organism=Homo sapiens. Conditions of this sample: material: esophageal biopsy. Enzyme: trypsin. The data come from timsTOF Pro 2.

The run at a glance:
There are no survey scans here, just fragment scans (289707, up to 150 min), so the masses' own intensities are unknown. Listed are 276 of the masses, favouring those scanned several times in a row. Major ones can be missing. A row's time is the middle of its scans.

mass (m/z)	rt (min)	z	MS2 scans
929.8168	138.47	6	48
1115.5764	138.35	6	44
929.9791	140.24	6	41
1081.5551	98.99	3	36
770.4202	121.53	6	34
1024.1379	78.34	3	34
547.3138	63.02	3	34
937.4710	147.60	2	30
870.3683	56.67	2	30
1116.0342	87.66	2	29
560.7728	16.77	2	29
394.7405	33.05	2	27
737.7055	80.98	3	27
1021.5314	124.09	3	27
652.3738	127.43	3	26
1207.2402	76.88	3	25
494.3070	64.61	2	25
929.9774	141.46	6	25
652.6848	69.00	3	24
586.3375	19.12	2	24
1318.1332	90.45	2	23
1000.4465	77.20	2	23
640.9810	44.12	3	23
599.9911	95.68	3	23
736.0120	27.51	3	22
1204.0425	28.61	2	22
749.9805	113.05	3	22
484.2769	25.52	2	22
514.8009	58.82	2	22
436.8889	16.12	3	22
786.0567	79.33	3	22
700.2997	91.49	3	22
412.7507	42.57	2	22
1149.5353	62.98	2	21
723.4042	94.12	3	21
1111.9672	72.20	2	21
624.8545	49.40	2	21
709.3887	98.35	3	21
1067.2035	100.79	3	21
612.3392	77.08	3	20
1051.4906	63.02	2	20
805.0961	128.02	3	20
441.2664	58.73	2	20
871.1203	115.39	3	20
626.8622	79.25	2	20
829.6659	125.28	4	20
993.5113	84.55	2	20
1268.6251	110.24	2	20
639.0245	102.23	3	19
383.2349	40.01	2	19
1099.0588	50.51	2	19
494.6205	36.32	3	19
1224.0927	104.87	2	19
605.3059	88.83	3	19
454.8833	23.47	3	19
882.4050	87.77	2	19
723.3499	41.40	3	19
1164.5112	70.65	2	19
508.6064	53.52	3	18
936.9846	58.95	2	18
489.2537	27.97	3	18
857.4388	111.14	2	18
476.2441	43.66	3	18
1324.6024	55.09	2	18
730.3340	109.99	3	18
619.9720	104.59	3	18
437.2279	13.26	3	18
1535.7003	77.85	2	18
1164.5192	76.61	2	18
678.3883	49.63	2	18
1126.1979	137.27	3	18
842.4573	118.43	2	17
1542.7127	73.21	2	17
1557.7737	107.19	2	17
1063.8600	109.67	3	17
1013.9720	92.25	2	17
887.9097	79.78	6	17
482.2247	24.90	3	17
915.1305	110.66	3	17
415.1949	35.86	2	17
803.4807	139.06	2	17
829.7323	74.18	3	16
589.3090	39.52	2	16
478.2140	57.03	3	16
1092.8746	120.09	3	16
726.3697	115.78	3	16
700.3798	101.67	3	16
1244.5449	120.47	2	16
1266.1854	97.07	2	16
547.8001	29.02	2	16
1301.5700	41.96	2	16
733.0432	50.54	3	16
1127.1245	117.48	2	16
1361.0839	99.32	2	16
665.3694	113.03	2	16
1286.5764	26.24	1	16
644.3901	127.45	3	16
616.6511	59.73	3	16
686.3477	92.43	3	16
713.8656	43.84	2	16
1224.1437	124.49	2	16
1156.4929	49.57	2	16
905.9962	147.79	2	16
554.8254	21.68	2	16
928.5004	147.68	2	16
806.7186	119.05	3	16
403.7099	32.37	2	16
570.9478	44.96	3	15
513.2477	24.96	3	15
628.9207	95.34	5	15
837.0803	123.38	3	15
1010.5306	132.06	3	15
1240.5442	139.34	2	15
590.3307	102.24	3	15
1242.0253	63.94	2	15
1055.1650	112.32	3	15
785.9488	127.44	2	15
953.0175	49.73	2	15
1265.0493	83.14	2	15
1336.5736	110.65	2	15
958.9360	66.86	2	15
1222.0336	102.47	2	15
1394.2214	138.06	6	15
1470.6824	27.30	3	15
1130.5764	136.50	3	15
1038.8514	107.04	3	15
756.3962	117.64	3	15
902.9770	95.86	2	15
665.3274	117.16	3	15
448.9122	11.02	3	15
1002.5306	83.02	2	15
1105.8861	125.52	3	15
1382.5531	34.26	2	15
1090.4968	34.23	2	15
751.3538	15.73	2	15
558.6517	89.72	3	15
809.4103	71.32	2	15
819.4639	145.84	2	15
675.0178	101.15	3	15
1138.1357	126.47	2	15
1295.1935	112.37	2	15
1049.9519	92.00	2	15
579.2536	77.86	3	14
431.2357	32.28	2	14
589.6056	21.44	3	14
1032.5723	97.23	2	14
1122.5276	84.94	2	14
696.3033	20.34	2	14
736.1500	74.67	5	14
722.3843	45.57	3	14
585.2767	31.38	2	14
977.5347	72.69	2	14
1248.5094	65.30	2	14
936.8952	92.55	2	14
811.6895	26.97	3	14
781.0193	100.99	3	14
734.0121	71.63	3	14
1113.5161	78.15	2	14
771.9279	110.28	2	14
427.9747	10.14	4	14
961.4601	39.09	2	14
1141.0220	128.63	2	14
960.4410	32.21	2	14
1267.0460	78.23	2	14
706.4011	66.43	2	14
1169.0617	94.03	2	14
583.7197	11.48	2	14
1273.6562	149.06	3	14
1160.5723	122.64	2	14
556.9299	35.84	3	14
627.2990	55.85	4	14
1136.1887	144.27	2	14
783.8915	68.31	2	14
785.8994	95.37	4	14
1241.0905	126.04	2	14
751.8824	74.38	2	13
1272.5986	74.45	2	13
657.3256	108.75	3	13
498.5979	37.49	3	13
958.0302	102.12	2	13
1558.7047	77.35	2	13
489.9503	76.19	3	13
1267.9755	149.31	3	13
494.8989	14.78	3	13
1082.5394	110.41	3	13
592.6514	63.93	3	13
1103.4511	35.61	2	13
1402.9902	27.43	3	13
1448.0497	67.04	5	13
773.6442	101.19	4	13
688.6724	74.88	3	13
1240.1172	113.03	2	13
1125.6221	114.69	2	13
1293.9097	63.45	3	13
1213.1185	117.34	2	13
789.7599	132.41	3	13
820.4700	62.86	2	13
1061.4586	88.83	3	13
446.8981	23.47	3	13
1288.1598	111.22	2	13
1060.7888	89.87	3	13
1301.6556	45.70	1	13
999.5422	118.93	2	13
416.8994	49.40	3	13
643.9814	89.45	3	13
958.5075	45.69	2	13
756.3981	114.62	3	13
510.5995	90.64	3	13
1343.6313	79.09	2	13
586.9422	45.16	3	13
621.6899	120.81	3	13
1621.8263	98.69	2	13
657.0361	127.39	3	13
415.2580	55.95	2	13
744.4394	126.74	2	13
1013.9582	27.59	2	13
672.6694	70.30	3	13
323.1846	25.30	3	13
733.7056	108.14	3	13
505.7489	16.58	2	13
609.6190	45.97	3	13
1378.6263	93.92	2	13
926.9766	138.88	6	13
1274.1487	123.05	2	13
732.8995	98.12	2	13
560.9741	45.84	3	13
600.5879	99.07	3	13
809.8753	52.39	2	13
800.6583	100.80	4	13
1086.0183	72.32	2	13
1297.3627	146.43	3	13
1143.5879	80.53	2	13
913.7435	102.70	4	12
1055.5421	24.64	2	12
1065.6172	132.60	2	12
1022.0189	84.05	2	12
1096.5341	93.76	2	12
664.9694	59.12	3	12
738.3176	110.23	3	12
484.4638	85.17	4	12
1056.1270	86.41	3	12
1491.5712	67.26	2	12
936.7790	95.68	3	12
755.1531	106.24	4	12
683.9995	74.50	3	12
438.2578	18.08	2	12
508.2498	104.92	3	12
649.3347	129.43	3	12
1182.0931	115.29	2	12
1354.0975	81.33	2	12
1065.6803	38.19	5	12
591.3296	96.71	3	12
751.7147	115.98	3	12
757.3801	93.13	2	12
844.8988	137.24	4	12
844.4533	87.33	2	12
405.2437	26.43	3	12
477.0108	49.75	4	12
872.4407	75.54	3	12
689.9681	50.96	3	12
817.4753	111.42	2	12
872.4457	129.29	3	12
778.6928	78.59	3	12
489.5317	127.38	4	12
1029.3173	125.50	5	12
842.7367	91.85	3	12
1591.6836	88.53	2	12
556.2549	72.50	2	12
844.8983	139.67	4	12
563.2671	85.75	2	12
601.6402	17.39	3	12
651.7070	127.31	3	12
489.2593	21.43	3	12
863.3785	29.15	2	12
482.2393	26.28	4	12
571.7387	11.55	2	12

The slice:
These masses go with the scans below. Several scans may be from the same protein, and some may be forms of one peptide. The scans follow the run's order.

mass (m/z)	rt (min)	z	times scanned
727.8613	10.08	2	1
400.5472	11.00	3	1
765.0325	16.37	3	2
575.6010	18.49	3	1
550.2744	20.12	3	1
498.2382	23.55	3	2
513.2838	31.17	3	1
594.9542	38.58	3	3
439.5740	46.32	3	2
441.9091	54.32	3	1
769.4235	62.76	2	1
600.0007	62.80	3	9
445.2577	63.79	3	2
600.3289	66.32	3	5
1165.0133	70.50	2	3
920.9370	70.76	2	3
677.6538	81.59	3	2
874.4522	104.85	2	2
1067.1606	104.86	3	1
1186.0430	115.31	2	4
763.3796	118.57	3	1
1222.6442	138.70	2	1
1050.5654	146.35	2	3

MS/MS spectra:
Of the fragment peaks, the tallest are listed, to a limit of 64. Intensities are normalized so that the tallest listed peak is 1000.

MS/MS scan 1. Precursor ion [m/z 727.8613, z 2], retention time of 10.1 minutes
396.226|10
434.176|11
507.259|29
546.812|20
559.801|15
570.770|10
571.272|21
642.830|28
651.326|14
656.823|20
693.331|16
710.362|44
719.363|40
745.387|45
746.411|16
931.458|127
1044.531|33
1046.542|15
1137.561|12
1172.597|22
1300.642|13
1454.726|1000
Fragment annotation: 507.259 (b6-NH3) | 719.363 (p-NH3^2+) | 745.387 (y7) | 931.458 (y9) | 1044.531 (y10) | 1172.597 (y12) | 1300.642 (y13) | 1454.726 (p)
Match: GPQGALGEP(ox)GKQGSR
Match confidence: very low, 35%
Other possibilities: something else (moderate, 65%)
From: Collagen alpha-2(VI) chain (COL6A2, P12110), if the peptide is right

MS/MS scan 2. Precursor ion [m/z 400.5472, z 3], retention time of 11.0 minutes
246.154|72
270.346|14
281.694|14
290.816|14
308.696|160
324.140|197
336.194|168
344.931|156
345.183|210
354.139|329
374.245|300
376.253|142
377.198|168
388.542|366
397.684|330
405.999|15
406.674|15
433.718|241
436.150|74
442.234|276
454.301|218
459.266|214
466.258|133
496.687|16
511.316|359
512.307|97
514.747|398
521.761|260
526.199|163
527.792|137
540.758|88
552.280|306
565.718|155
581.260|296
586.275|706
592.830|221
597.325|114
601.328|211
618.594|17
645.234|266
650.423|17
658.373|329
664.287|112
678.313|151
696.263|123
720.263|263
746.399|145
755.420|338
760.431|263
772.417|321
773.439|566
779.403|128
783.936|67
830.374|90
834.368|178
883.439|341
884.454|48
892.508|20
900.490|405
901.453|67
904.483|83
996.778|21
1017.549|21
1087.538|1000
Fragment annotation: 246.154 (y2) | 374.245 (y3) | 442.234 (y7-NH3^2+) | 511.316 (y4) | 658.373 (y5) | 772.417 (y6) | 883.439 (y7-NH3) | 900.490 (y7)
Match: LGEQNFHKAR
Match confidence: very high, 99%
From: Collagen alpha-2(VI) chain (COL6A2, P12110)

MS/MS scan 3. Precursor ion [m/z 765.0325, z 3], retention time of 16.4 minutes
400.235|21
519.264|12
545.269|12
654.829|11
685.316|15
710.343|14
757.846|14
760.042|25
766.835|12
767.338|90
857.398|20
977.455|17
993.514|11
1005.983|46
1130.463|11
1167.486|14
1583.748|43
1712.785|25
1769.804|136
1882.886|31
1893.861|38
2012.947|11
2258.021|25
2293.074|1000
Fragment annotation: 400.235 (y4) | 685.316 (y7) | 710.343 (b8) | 977.455 (y20^2+) | 1005.983 (y21^2+) | 1583.748 (y16) | 1712.785 (y17) | 1769.804 (y18) | 1882.886 (y19) | 1893.861 (b20) | 2293.074 (p)
Match: GPQGALGEP(ox)GKQGSRGDP(ox)GDAGPR
Match confidence: very low, 35%
Other possibilities: something else (moderate, 65%)
From: Collagen alpha-2(VI) chain (COL6A2, P12110), if the peptide is right

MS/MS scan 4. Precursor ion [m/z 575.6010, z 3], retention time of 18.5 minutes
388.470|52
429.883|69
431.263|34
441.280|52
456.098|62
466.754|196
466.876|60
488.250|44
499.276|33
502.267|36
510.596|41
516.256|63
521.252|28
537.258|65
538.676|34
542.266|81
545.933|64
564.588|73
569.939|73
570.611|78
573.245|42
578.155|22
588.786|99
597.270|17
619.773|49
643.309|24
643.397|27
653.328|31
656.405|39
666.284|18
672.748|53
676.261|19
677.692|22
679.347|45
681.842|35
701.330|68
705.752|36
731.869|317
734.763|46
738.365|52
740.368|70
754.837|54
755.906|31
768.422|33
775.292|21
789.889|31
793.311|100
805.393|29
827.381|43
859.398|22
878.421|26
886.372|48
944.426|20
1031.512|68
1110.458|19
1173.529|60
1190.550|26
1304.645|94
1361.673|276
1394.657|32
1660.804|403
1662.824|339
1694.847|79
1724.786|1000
Fragment annotation: 466.754 (y8^2+) | 488.250 (y13^3+) | 537.258 (y14^3+) | 569.939 (p-NH3^3+) | 588.786 (y10^2+) | 731.869 (y13^2+) | 775.292 (b7-H2O) | 793.311 (b7) | 805.393 (y14^2+) | 1304.645 (y11) | 1361.673 (y12) | 1724.786 (p)
Match: DM(ox)TGKEDNYRGPAVR
Match confidence: high, 90%
From: Coatomer subunit gamma-1 (COPG1, Q9Y678)

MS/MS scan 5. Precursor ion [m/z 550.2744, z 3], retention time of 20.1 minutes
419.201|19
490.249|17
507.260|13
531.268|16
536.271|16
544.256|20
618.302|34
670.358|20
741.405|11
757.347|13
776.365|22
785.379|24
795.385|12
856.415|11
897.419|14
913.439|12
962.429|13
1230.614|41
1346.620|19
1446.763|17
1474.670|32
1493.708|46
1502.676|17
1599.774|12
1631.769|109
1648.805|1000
Fragment annotation: 419.201 (b3) | 507.260 (y9-H2O^2+) | 618.302 (b5) | 670.358 (y5-NH3) | 776.365 (b7) | 785.379 (y6-NH3) | 856.415 (y7-NH3) | 913.439 (y8-NH3) | 962.429 (b9) | 1230.614 (y11) | 1346.620 (b12) | 1648.805 (p)
Match: RFDAQTGADREVQR
Match confidence: high, 90%
From: 26S proteasome regulatory subunit 6B (PSMC4, P43686)

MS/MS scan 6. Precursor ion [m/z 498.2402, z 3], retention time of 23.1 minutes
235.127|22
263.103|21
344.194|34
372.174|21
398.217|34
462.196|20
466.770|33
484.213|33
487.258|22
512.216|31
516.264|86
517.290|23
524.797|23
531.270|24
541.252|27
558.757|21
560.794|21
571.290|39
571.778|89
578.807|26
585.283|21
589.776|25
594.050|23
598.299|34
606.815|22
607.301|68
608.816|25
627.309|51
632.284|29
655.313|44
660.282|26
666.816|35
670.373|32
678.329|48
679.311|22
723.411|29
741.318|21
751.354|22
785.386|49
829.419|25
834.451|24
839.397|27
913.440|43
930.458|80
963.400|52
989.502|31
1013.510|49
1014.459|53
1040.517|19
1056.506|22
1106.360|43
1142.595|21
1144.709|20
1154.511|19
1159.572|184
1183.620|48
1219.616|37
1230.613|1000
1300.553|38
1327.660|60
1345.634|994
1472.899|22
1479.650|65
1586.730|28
Compared with scan 5, the neutral mass is about 156.10 Da lighter. Recurring here: that scan's y11. Moved by the same mass: scan 5's b3 to 263.103 (b2 here), b5 to 462.196 (b4 here).
Fragment annotation: 263.103 (b2) | 344.194 (y5^2+) | 462.196 (b4) | 516.264 (y9^2+) | 571.290 (y10-H2O^2+) | 571.778 (y10-NH3^2+) | 606.815 (y11-H2O^2+) | 607.301 (y11-NH3^2+) | 670.373 (y5-NH3) | 785.386 (y6-NH3) | 913.440 (y8-NH3) | 930.458 (y8) | 1013.510 (y9-H2O) | 1159.572 (y10) | 1230.613 (y11) | 1345.634 (y12)
Match: FDAQTGADREVQR
Match confidence: very high, 99%
From: 26S proteasome regulatory subunit 6B (PSMC4, P43686)

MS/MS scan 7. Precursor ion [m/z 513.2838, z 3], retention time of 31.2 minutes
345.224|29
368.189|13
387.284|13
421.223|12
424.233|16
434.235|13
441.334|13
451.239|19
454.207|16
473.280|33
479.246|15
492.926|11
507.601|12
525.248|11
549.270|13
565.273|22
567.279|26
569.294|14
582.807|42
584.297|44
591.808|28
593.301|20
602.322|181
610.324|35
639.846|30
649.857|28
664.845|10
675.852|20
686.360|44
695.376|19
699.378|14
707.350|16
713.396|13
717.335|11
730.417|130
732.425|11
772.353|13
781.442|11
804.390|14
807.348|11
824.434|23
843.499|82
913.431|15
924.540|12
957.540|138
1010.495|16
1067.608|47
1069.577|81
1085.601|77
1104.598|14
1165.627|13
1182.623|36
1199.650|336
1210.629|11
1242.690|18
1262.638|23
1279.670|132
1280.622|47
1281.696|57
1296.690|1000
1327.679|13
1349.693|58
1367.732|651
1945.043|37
Fragment annotation: 345.224 (y3) | 473.280 (y4) | 591.808 (y10-NH3^2+) | 602.322 (y5) | 639.846 (y11-H2O^2+) | 675.852 (y12-NH3^2+) | 695.376 (int. PNQNLK) | 713.396 (y6-NH3) | 730.417 (y6) | 843.499 (y7) | 957.540 (y8) | 1085.601 (y9) | 1182.623 (y10-NH3) | 1199.650 (y10) | 1279.670 (y11-NH3) | 1296.690 (y11) | 1367.732 (y12)
Match: AVAPNQNLKEQGLR
Match confidence: very high, 99%
From: Collagen alpha-2(VI) chain (COL6A2, P12110)

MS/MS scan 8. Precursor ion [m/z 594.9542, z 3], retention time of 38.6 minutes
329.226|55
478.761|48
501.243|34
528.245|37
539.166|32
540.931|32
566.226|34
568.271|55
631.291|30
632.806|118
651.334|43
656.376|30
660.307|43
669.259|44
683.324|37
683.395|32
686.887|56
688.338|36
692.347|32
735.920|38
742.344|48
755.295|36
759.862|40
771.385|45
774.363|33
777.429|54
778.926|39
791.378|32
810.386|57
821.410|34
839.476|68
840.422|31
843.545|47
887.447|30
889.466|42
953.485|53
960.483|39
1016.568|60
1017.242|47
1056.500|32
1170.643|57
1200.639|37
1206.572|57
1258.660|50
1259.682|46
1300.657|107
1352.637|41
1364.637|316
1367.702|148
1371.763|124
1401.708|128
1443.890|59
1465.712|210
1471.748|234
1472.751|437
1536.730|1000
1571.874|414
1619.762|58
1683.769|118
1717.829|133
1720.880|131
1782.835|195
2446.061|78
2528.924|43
Fragment annotation: 759.862 (y14-H2O^2+) | 1206.572 (y10) | 1300.657 (y12-CH4SO) | 1364.637 (y12) | 1465.712 (y13) | 1536.730 (y14) | 1619.762 (y15-CH4SO) | 1683.769 (y15) | 1782.835 (p)
Match: VM(ox)ATTGGTNLRDDIM(ox)R
Match confidence: high, 90%
From: Probable ATP-dependent RNA helicase DDX6 (DDX6, P26196)

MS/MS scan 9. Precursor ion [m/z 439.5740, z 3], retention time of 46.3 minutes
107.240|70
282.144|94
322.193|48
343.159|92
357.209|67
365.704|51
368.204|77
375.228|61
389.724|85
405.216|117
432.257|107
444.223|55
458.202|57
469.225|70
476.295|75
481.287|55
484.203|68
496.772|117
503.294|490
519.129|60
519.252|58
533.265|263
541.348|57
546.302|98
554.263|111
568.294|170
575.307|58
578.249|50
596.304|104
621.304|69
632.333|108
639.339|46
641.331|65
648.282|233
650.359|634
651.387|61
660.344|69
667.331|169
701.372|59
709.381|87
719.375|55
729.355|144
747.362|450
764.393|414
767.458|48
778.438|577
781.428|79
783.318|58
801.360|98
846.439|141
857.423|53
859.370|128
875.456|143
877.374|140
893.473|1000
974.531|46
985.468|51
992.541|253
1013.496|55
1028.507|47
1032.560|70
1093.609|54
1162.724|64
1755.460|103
Fragment annotation: 343.159 (int. VDGA) | 357.209 (y3-H2O) | 375.228 (y3) | 389.724 (y7^2+) | 496.772 (y9^2+) | 546.302 (y10^2+) | 596.304 (b7) | 639.339 (a8) | 667.331 (b8) | 778.438 (y7) | 875.456 (y8-H2O) | 893.473 (y8) | 974.531 (y9-H2O) | 992.541 (y9)
Match: AT(-h2o)AVVDGAFKEVK
Match confidence: high, 85%
Other possibilities: something else (very low, 15%)
From: Peroxiredoxin-2 (PRDX2, P32119)

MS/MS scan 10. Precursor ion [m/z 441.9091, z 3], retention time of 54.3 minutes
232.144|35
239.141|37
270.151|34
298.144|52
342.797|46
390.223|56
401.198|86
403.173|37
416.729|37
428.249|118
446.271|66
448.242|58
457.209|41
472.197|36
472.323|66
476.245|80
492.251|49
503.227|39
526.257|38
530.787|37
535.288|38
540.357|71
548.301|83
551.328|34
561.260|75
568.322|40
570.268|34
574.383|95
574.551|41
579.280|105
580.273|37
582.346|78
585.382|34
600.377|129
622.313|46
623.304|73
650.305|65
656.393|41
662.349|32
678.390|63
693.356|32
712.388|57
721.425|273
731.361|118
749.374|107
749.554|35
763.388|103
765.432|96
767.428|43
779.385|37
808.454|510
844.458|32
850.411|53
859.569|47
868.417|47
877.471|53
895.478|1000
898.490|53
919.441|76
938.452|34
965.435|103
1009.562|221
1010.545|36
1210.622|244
Fragment annotation: 298.144 (b3-H2O) | 428.249 (y4-H2O) | 448.242 (y8^2+) | 476.245 (int. FKEA) | 548.301 (y10^2+) | 721.425 (y6) | 808.454 (y7) | 877.471 (y8-H2O) | 895.478 (y8) | 1210.622 (y11)
Match: IDSLSSFKEAVK
Match confidence: high, 90%
From: Collagen alpha-2(VI) chain (COL6A2, P12110)

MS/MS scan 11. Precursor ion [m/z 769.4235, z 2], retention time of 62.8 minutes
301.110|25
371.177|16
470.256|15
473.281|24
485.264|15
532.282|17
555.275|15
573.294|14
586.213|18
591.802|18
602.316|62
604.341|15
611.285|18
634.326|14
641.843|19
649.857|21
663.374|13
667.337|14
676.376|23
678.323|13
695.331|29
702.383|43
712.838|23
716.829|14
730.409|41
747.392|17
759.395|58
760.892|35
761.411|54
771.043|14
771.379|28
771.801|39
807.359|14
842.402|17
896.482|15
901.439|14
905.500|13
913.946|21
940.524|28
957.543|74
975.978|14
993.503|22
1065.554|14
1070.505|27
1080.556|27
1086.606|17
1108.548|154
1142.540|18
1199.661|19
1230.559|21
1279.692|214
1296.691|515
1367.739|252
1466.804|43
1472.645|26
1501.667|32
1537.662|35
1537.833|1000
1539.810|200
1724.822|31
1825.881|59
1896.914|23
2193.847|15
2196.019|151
Same neutral mass as scan 7, in a different charge state, but 32 min later. The peaks in common include scan 7's y4, y5, y6, y8, y10, y11 and y12.
Fragment annotation: 473.281 (y4) | 602.316 (y5) | 678.323 (b7-NH3) | 730.409 (y6) | 940.524 (y8-NH3) | 957.543 (y8) | 1065.554 (b10) | 1199.661 (y10) | 1279.692 (y11-NH3) | 1296.691 (y11) | 1367.739 (y12) | 1466.804 (y13) | 1537.833 (p)
Match: AVAPNQNLKEQGLR
Match confidence: very high, 99%
From: Collagen alpha-2(VI) chain (COL6A2, P12110)

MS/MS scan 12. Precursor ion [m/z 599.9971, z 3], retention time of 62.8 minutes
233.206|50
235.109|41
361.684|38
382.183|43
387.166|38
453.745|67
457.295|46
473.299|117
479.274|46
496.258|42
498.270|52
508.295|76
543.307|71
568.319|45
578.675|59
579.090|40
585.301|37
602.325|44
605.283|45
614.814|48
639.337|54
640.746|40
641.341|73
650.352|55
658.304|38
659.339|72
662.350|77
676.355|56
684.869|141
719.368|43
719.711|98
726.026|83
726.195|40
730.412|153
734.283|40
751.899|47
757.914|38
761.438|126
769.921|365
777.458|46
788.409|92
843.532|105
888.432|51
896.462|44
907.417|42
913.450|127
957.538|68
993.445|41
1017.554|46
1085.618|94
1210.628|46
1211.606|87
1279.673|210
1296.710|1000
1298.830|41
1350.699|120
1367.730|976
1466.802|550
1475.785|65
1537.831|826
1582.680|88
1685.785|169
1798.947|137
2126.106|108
Relative to scan 11, the neutral mass is about 260.14 Da heavier. The peaks in common include scan 11's y5, y6, y8, y11, y12 and y13.
Fragment annotation: 479.274 (y8^2+) | 543.307 (y9^2+) | 585.301 (y5-NH3) | 602.325 (y5) | 730.412 (y6) | 957.538 (y8) | 1085.618 (y9) | 1279.673 (y11-NH3) | 1296.710 (y11) | 1350.699 (y12-NH3) | 1367.730 (y12) | 1466.802 (y13) | 1537.831 (y14)
Match: LFAVAPNQNLKEQGLR
Match confidence: very high, 99%
From: Collagen alpha-2(VI) chain (COL6A2, P12110)

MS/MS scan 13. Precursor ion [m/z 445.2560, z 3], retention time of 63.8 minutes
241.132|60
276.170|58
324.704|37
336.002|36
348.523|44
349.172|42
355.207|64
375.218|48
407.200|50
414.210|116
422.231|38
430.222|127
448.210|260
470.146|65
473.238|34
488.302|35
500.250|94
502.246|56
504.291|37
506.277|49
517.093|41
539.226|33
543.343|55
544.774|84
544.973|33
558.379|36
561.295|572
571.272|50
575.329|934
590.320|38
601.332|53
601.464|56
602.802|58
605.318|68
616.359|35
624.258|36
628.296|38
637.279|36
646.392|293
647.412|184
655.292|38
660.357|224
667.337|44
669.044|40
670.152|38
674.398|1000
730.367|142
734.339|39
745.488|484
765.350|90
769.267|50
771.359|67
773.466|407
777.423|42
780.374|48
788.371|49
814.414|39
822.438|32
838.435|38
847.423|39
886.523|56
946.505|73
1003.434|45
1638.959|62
Fragment annotation: 241.132 (b2-NH3) | 448.210 (y4) | 504.291 (b4) | 561.295 (y5) | 575.329 (b5) | 660.357 (y6) | 674.398 (b6) | 773.466 (b7)
Match: TRVFAVVITDGR
Match confidence: high, 90%
From: Collagen alpha-2(VI) chain (COL6A2, P12110)

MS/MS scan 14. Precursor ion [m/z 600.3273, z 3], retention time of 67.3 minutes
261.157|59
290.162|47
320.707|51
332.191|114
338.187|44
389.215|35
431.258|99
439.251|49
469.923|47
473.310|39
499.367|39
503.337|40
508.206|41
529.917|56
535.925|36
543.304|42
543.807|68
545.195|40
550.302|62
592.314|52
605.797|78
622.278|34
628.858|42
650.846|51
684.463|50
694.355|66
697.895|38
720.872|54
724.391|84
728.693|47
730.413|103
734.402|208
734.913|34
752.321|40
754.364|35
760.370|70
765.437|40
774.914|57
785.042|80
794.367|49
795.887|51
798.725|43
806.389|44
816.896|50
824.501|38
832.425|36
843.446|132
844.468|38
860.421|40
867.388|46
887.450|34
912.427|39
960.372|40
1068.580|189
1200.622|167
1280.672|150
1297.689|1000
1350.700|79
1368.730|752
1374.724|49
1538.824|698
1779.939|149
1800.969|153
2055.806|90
Relative to scan 12, this peptide measures about 0.99 Da heavier. Recurring here: that scan's y6 and y9^2+. Moved by the same mass: that scan's y11 to 1297.689, y12 to 1368.730, y14 to 1538.824.
Fragment annotation: 261.157 (b2) | 332.191 (b3) | 389.215 (int. FAVA) | 431.258 (b4) | 543.304 (y9^2+) | 592.314 (y10-NH3^2+) | 730.413 (y6) | 734.402 (y13^2+) | 843.446 (y15^2+) | 1068.580 (y9-NH3) | 1200.622 (y10) | 1280.672 (y11-NH3) | 1297.689 (y11) | 1350.700 (y12-H2O) | 1368.730 (y12) | 1538.824 (y14)
Match: LFAVAPN(deam)QNLKEQGLR
Match confidence: very high, 98%
From: Collagen alpha-2(VI) chain (COL6A2, P12110)

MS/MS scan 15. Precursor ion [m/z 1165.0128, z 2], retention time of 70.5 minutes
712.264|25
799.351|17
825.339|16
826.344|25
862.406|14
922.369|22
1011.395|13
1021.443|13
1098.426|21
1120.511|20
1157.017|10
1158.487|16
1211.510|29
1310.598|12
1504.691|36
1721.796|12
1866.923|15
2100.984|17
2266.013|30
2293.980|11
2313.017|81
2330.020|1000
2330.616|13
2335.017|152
Fragment annotation: 712.264 (b6) | 825.339 (b7) | 826.344 (b7 isotope)
Match: NDYATM(ox)LPDSTEIDQDTINR as its M+1 isotope
Match confidence: very low, 20%
Other possibilities: NDYATM(ox)LPDSTEIDQDTIN(deam)R (very low, 15%); something else (moderate, 65%)
From: Collagen alpha-2(VI) chain (COL6A2, P12110), if the peptide is right

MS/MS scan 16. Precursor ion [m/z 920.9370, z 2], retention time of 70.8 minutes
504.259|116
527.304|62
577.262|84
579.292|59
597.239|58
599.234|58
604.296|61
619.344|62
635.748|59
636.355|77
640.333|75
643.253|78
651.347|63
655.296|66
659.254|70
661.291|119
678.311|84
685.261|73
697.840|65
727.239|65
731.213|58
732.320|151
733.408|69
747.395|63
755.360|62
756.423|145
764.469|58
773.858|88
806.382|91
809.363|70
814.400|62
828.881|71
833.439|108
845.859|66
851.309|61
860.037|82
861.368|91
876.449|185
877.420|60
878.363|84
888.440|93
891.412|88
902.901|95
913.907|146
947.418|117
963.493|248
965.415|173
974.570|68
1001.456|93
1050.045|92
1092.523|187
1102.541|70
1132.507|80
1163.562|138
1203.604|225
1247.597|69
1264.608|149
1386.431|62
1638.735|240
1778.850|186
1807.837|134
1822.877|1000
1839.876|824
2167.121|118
Fragment annotation: 577.262 (b5) | 651.347 (y5) | 661.291 (b6-NH3) | 678.311 (b6) | 732.320 (b7-NH3) | 828.881 (y14^2+) | 861.368 (b8-NH3) | 876.449 (y7) | 947.418 (b9-H2O) | 963.493 (y8) | 965.415 (b9) | 1092.523 (y9) | 1163.562 (y10) | 1247.597 (y11-NH3) | 1264.608 (y11) | 1638.735 (y14-H2O)
Match: ALYDNTAESPQELSFR
Match confidence: high, 90%
From: Embryonal Fyn-associated substrate (EFS, O43281)

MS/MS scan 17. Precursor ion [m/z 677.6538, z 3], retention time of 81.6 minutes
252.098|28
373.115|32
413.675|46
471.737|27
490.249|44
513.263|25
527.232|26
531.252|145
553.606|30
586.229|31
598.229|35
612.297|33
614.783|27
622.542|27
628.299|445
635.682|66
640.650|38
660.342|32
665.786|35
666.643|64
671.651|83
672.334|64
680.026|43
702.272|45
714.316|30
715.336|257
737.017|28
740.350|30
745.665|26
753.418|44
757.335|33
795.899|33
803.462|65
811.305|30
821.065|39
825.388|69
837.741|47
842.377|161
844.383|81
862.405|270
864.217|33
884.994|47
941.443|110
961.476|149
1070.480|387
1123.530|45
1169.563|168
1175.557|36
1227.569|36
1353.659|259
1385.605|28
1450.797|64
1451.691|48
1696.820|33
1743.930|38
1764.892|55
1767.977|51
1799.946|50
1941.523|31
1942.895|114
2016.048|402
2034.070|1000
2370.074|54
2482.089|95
Fragment annotation: 527.232 (b10-NH3^2+) | 531.252 (y5) | 628.299 (y6) | 671.651 (p-H2O^3+) | 714.316 (b7) | 715.336 (y7) | 825.388 (y15-NH3^2+) | 842.377 (b8) | 844.383 (y8-H2O) | 862.405 (y8) | 941.443 (b9) | 961.476 (y9) | 1070.480 (b10) | 1169.563 (b11)
Match: GGLHFSDQVEVFSPPGSDR
Match confidence: high, 90%
From: Collagen alpha-2(VI) chain (COL6A2, P12110)

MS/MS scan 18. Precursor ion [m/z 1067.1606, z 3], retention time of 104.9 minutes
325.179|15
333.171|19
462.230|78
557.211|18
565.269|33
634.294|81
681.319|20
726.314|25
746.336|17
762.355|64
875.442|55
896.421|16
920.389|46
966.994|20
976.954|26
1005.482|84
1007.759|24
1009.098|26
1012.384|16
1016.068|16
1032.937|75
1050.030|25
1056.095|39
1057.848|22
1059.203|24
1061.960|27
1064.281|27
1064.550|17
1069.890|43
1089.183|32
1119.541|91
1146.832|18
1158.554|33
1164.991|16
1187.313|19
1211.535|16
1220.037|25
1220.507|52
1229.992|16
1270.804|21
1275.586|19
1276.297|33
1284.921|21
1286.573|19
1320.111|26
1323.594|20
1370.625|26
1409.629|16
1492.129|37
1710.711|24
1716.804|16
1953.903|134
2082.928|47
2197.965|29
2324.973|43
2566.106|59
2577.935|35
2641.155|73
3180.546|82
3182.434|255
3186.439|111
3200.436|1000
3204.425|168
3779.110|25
Fragment annotation: 333.171 (y3) | 634.294 (y6) | 681.319 (y12^2+) | 762.355 (y7) | 875.442 (y8) | 1220.507 (b10-H2O) | 2324.973 (b19) | 2566.106 (b21)
Match: ALEQQVEEMRTQLEELEDELQATEDAK with an aluminium ion in place of three protons (+23.958 Da) (unlocalised)
Match confidence: low, 40%
Other possibilities: something else (low, 60%)
From: Myosin-10 (MYH10, P35580), if the peptide is right

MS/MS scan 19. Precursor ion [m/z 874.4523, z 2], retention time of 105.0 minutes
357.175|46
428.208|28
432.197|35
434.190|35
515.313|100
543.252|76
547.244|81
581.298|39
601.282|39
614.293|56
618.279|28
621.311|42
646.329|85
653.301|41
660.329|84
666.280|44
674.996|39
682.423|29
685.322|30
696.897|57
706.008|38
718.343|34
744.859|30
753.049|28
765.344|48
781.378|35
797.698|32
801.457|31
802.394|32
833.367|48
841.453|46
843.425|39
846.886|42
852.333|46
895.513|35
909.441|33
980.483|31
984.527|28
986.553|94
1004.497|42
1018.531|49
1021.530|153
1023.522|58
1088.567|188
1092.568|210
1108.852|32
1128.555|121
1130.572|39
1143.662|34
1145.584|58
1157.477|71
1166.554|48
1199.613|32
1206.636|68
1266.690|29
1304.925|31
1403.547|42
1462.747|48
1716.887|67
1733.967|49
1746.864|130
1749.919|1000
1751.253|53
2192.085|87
Fragment annotation: 357.175 (b3) | 515.313 (y5) | 543.252 (b4) | 1004.497 (y10-NH3) | 1021.530 (y10) | 1092.568 (y11)
Match: NLEWIAGGTW(kyn)TPSALK
Match confidence: very low, 30%
Other possibilities: something else (moderate, 70%)
From: Collagen alpha-2(VI) chain (COL6A2, P12110), if the peptide is right

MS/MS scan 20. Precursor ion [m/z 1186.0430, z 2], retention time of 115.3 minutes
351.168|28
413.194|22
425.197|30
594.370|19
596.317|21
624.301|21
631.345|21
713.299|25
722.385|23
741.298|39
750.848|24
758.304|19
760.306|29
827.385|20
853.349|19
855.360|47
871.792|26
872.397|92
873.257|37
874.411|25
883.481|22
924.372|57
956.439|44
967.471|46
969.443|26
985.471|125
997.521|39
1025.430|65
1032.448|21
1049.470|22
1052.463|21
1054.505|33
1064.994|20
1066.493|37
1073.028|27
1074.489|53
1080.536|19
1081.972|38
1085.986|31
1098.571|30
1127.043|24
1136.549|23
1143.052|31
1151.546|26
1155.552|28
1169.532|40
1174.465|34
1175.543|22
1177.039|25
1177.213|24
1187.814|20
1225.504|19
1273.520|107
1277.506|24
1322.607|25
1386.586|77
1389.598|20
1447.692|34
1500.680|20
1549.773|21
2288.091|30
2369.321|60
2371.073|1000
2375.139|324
Fragment annotation: 760.306 (y8-NH3) | 924.372 (y9) | 967.471 (b8-H2O) | 985.471 (b8) | 1080.536 (b9-H2O) | 1098.571 (b9) | 1177.039 (p-H2O^2+) | 1273.520 (y12) | 1386.586 (y13) | 1447.692 (b12) | 1500.680 (y14) | 2371.073 (p)
Match: QLSYHKNNLHDPM(ox)SGGWGEGK
Match confidence: low, 60%
Other possibilities: something else (low, 40%)
From: Amyloid beta precursor protein binding family B member 1 (APBB1, O00213), if the peptide is right

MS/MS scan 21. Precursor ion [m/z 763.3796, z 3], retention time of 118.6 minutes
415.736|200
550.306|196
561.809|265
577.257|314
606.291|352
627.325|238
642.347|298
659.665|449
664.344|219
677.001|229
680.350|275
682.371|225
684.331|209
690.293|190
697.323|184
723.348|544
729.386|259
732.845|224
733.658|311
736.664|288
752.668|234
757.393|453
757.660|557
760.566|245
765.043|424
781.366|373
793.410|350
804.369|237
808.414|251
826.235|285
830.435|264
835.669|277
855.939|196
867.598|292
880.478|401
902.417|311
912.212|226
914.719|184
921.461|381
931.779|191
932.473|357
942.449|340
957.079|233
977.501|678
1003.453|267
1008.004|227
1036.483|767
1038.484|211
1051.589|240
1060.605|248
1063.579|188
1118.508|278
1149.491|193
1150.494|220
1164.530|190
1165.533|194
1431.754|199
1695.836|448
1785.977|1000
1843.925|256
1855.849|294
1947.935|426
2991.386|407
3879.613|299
Fragment annotation: 415.736 (b7^2+) | 550.306 (y4) | 684.331 (b11^2+) | 921.461 (y7) | 977.501 (b8) | 1036.483 (y8) | 1164.530 (y9) | 1165.533 (y9 isotope)
Match: KKPEISFM(ox)FQDEIEDFLR
Match confidence: high, 90%
From: E3 UFM1-protein ligase 1 (UFL1, O94874)

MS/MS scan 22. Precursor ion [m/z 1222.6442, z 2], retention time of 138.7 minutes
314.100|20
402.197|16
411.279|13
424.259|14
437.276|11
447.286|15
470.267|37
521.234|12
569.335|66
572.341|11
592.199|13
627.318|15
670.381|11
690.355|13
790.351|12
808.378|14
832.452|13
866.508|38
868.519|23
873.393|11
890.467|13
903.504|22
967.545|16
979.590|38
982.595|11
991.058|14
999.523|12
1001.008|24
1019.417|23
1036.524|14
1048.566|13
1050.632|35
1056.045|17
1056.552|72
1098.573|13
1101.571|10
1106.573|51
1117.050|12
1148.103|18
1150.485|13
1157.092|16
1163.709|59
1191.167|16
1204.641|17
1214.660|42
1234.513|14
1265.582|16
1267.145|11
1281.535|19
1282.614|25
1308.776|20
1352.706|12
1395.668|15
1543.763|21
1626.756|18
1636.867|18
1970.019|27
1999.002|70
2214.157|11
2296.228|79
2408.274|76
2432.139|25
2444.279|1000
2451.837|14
Fragment annotation: 447.286 (y4) | 470.267 (b4) | 569.335 (b5) | 866.508 (b8) | 979.590 (b9) | 999.523 (b19^2+) | 1050.632 (b10) | 1056.045 (b20^2+) | 1106.573 (b21^2+) | 1148.103 (b22-H2O^2+) | 1157.092 (b22^2+) | 1163.709 (b11) | 1636.867 (b16) | 2444.279 (p)
Match: KQNVVPTVLALGSDVDM(ox)DVLTTL
Match confidence: very high, 99%
From: Collagen alpha-2(VI) chain (COL6A2, P12110)

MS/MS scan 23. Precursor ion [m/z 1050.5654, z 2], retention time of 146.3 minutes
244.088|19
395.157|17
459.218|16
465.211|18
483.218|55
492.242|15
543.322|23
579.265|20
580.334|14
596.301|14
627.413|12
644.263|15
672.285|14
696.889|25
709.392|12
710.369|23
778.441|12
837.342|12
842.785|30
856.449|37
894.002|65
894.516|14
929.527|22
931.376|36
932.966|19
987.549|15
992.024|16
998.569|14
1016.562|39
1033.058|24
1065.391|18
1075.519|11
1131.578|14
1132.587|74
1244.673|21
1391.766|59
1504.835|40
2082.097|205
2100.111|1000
Fragment annotation: 244.088 (b2) | 395.157 (b4-NH3) | 465.211 (b5-H2O) | 483.218 (b5) | 579.265 (b6-NH3) | 596.301 (b6) | 709.392 (b7) | 856.449 (b8) | 998.569 (y9-H2O) | 1016.562 (y9) | 1131.578 (y10) | 1244.673 (y11) | 1391.766 (y12) | 1504.835 (y13) | 2100.111 (p)
Match: ENAPAIIFIDEIDAIATKR
Match confidence: high, 90%
From: 26S proteasome regulatory subunit 6B (PSMC4, P43686)

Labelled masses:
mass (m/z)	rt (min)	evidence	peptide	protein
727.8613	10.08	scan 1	GPQGALGEP(ox)GKQGSR (only a guess)	COL6A2, if the peptide is right
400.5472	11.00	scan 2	LGEQNFHKAR	COL6A2
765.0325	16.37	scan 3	GPQGALGEP(ox)GKQGSRGDP(ox)GDAGPR (only a guess)	COL6A2, if the peptide is right
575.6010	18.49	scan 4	DM(ox)TGKEDNYRGPAVR	COPG1
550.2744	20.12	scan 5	RFDAQTGADREVQR	PSMC4
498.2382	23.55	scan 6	FDAQTGADREVQR	PSMC4
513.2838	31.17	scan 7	AVAPNQNLKEQGLR	COL6A2
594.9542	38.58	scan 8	VM(ox)ATTGGTNLRDDIM(ox)R	DDX6
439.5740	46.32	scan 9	AT(-h2o)AVVDGAFKEVK	PRDX2
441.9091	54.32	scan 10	IDSLSSFKEAVK	COL6A2
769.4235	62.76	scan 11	AVAPNQNLKEQGLR	COL6A2
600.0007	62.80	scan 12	LFAVAPNQNLKEQGLR	COL6A2
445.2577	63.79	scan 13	TRVFAVVITDGR	COL6A2
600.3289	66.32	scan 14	LFAVAPN(deam)QNLKEQGLR	COL6A2
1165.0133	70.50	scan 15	NDYATM(ox)LPDSTEIDQDTINR as its M+1 isotope (only a guess)	COL6A2, if the peptide is right
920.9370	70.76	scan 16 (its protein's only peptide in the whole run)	ALYDNTAESPQELSFR	EFS (rests on one peptide)
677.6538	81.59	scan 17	GGLHFSDQVEVFSPPGSDR	COL6A2
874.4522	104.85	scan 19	NLEWIAGGTW(kyn)TPSALK (only a guess)	COL6A2, if the peptide is right
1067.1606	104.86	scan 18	ALEQQVEEMRTQLEELEDELQATEDAK plus an aluminium ion in place of three protons (+23.958 Da), site not determined (only a guess)	MYH10, if the peptide is right
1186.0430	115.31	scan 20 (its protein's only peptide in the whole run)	QLSYHKNNLHDPM(ox)SGGWGEGK (uncertain)	APBB1, if the peptide is right (rests on one peptide)
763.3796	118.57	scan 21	KKPEISFM(ox)FQDEIEDFLR	UFL1
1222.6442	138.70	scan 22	KQNVVPTVLALGSDVDM(ox)DVLTTL	COL6A2
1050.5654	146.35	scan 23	ENAPAIIFIDEIDAIATKR	PSMC4

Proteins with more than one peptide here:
- Scans 2, 7, 10, 11, 12, 13, 14, 17 and 22: 7 peptides of Collagen alpha-2(VI) chain (COL6A2, P12110). These scans cover residues 97-115, 187-202, 681-692, 723-734, 844-853 and 966-988 of its 1019 residues. Scans 1, 3, 15 and 19 may belong here too.
- Scans 5, 6 and 23: 3 peptides of 26S proteasome regulatory subunit 6B (PSMC4, P43686). These scans cover residues 256-287 of its 418 residues.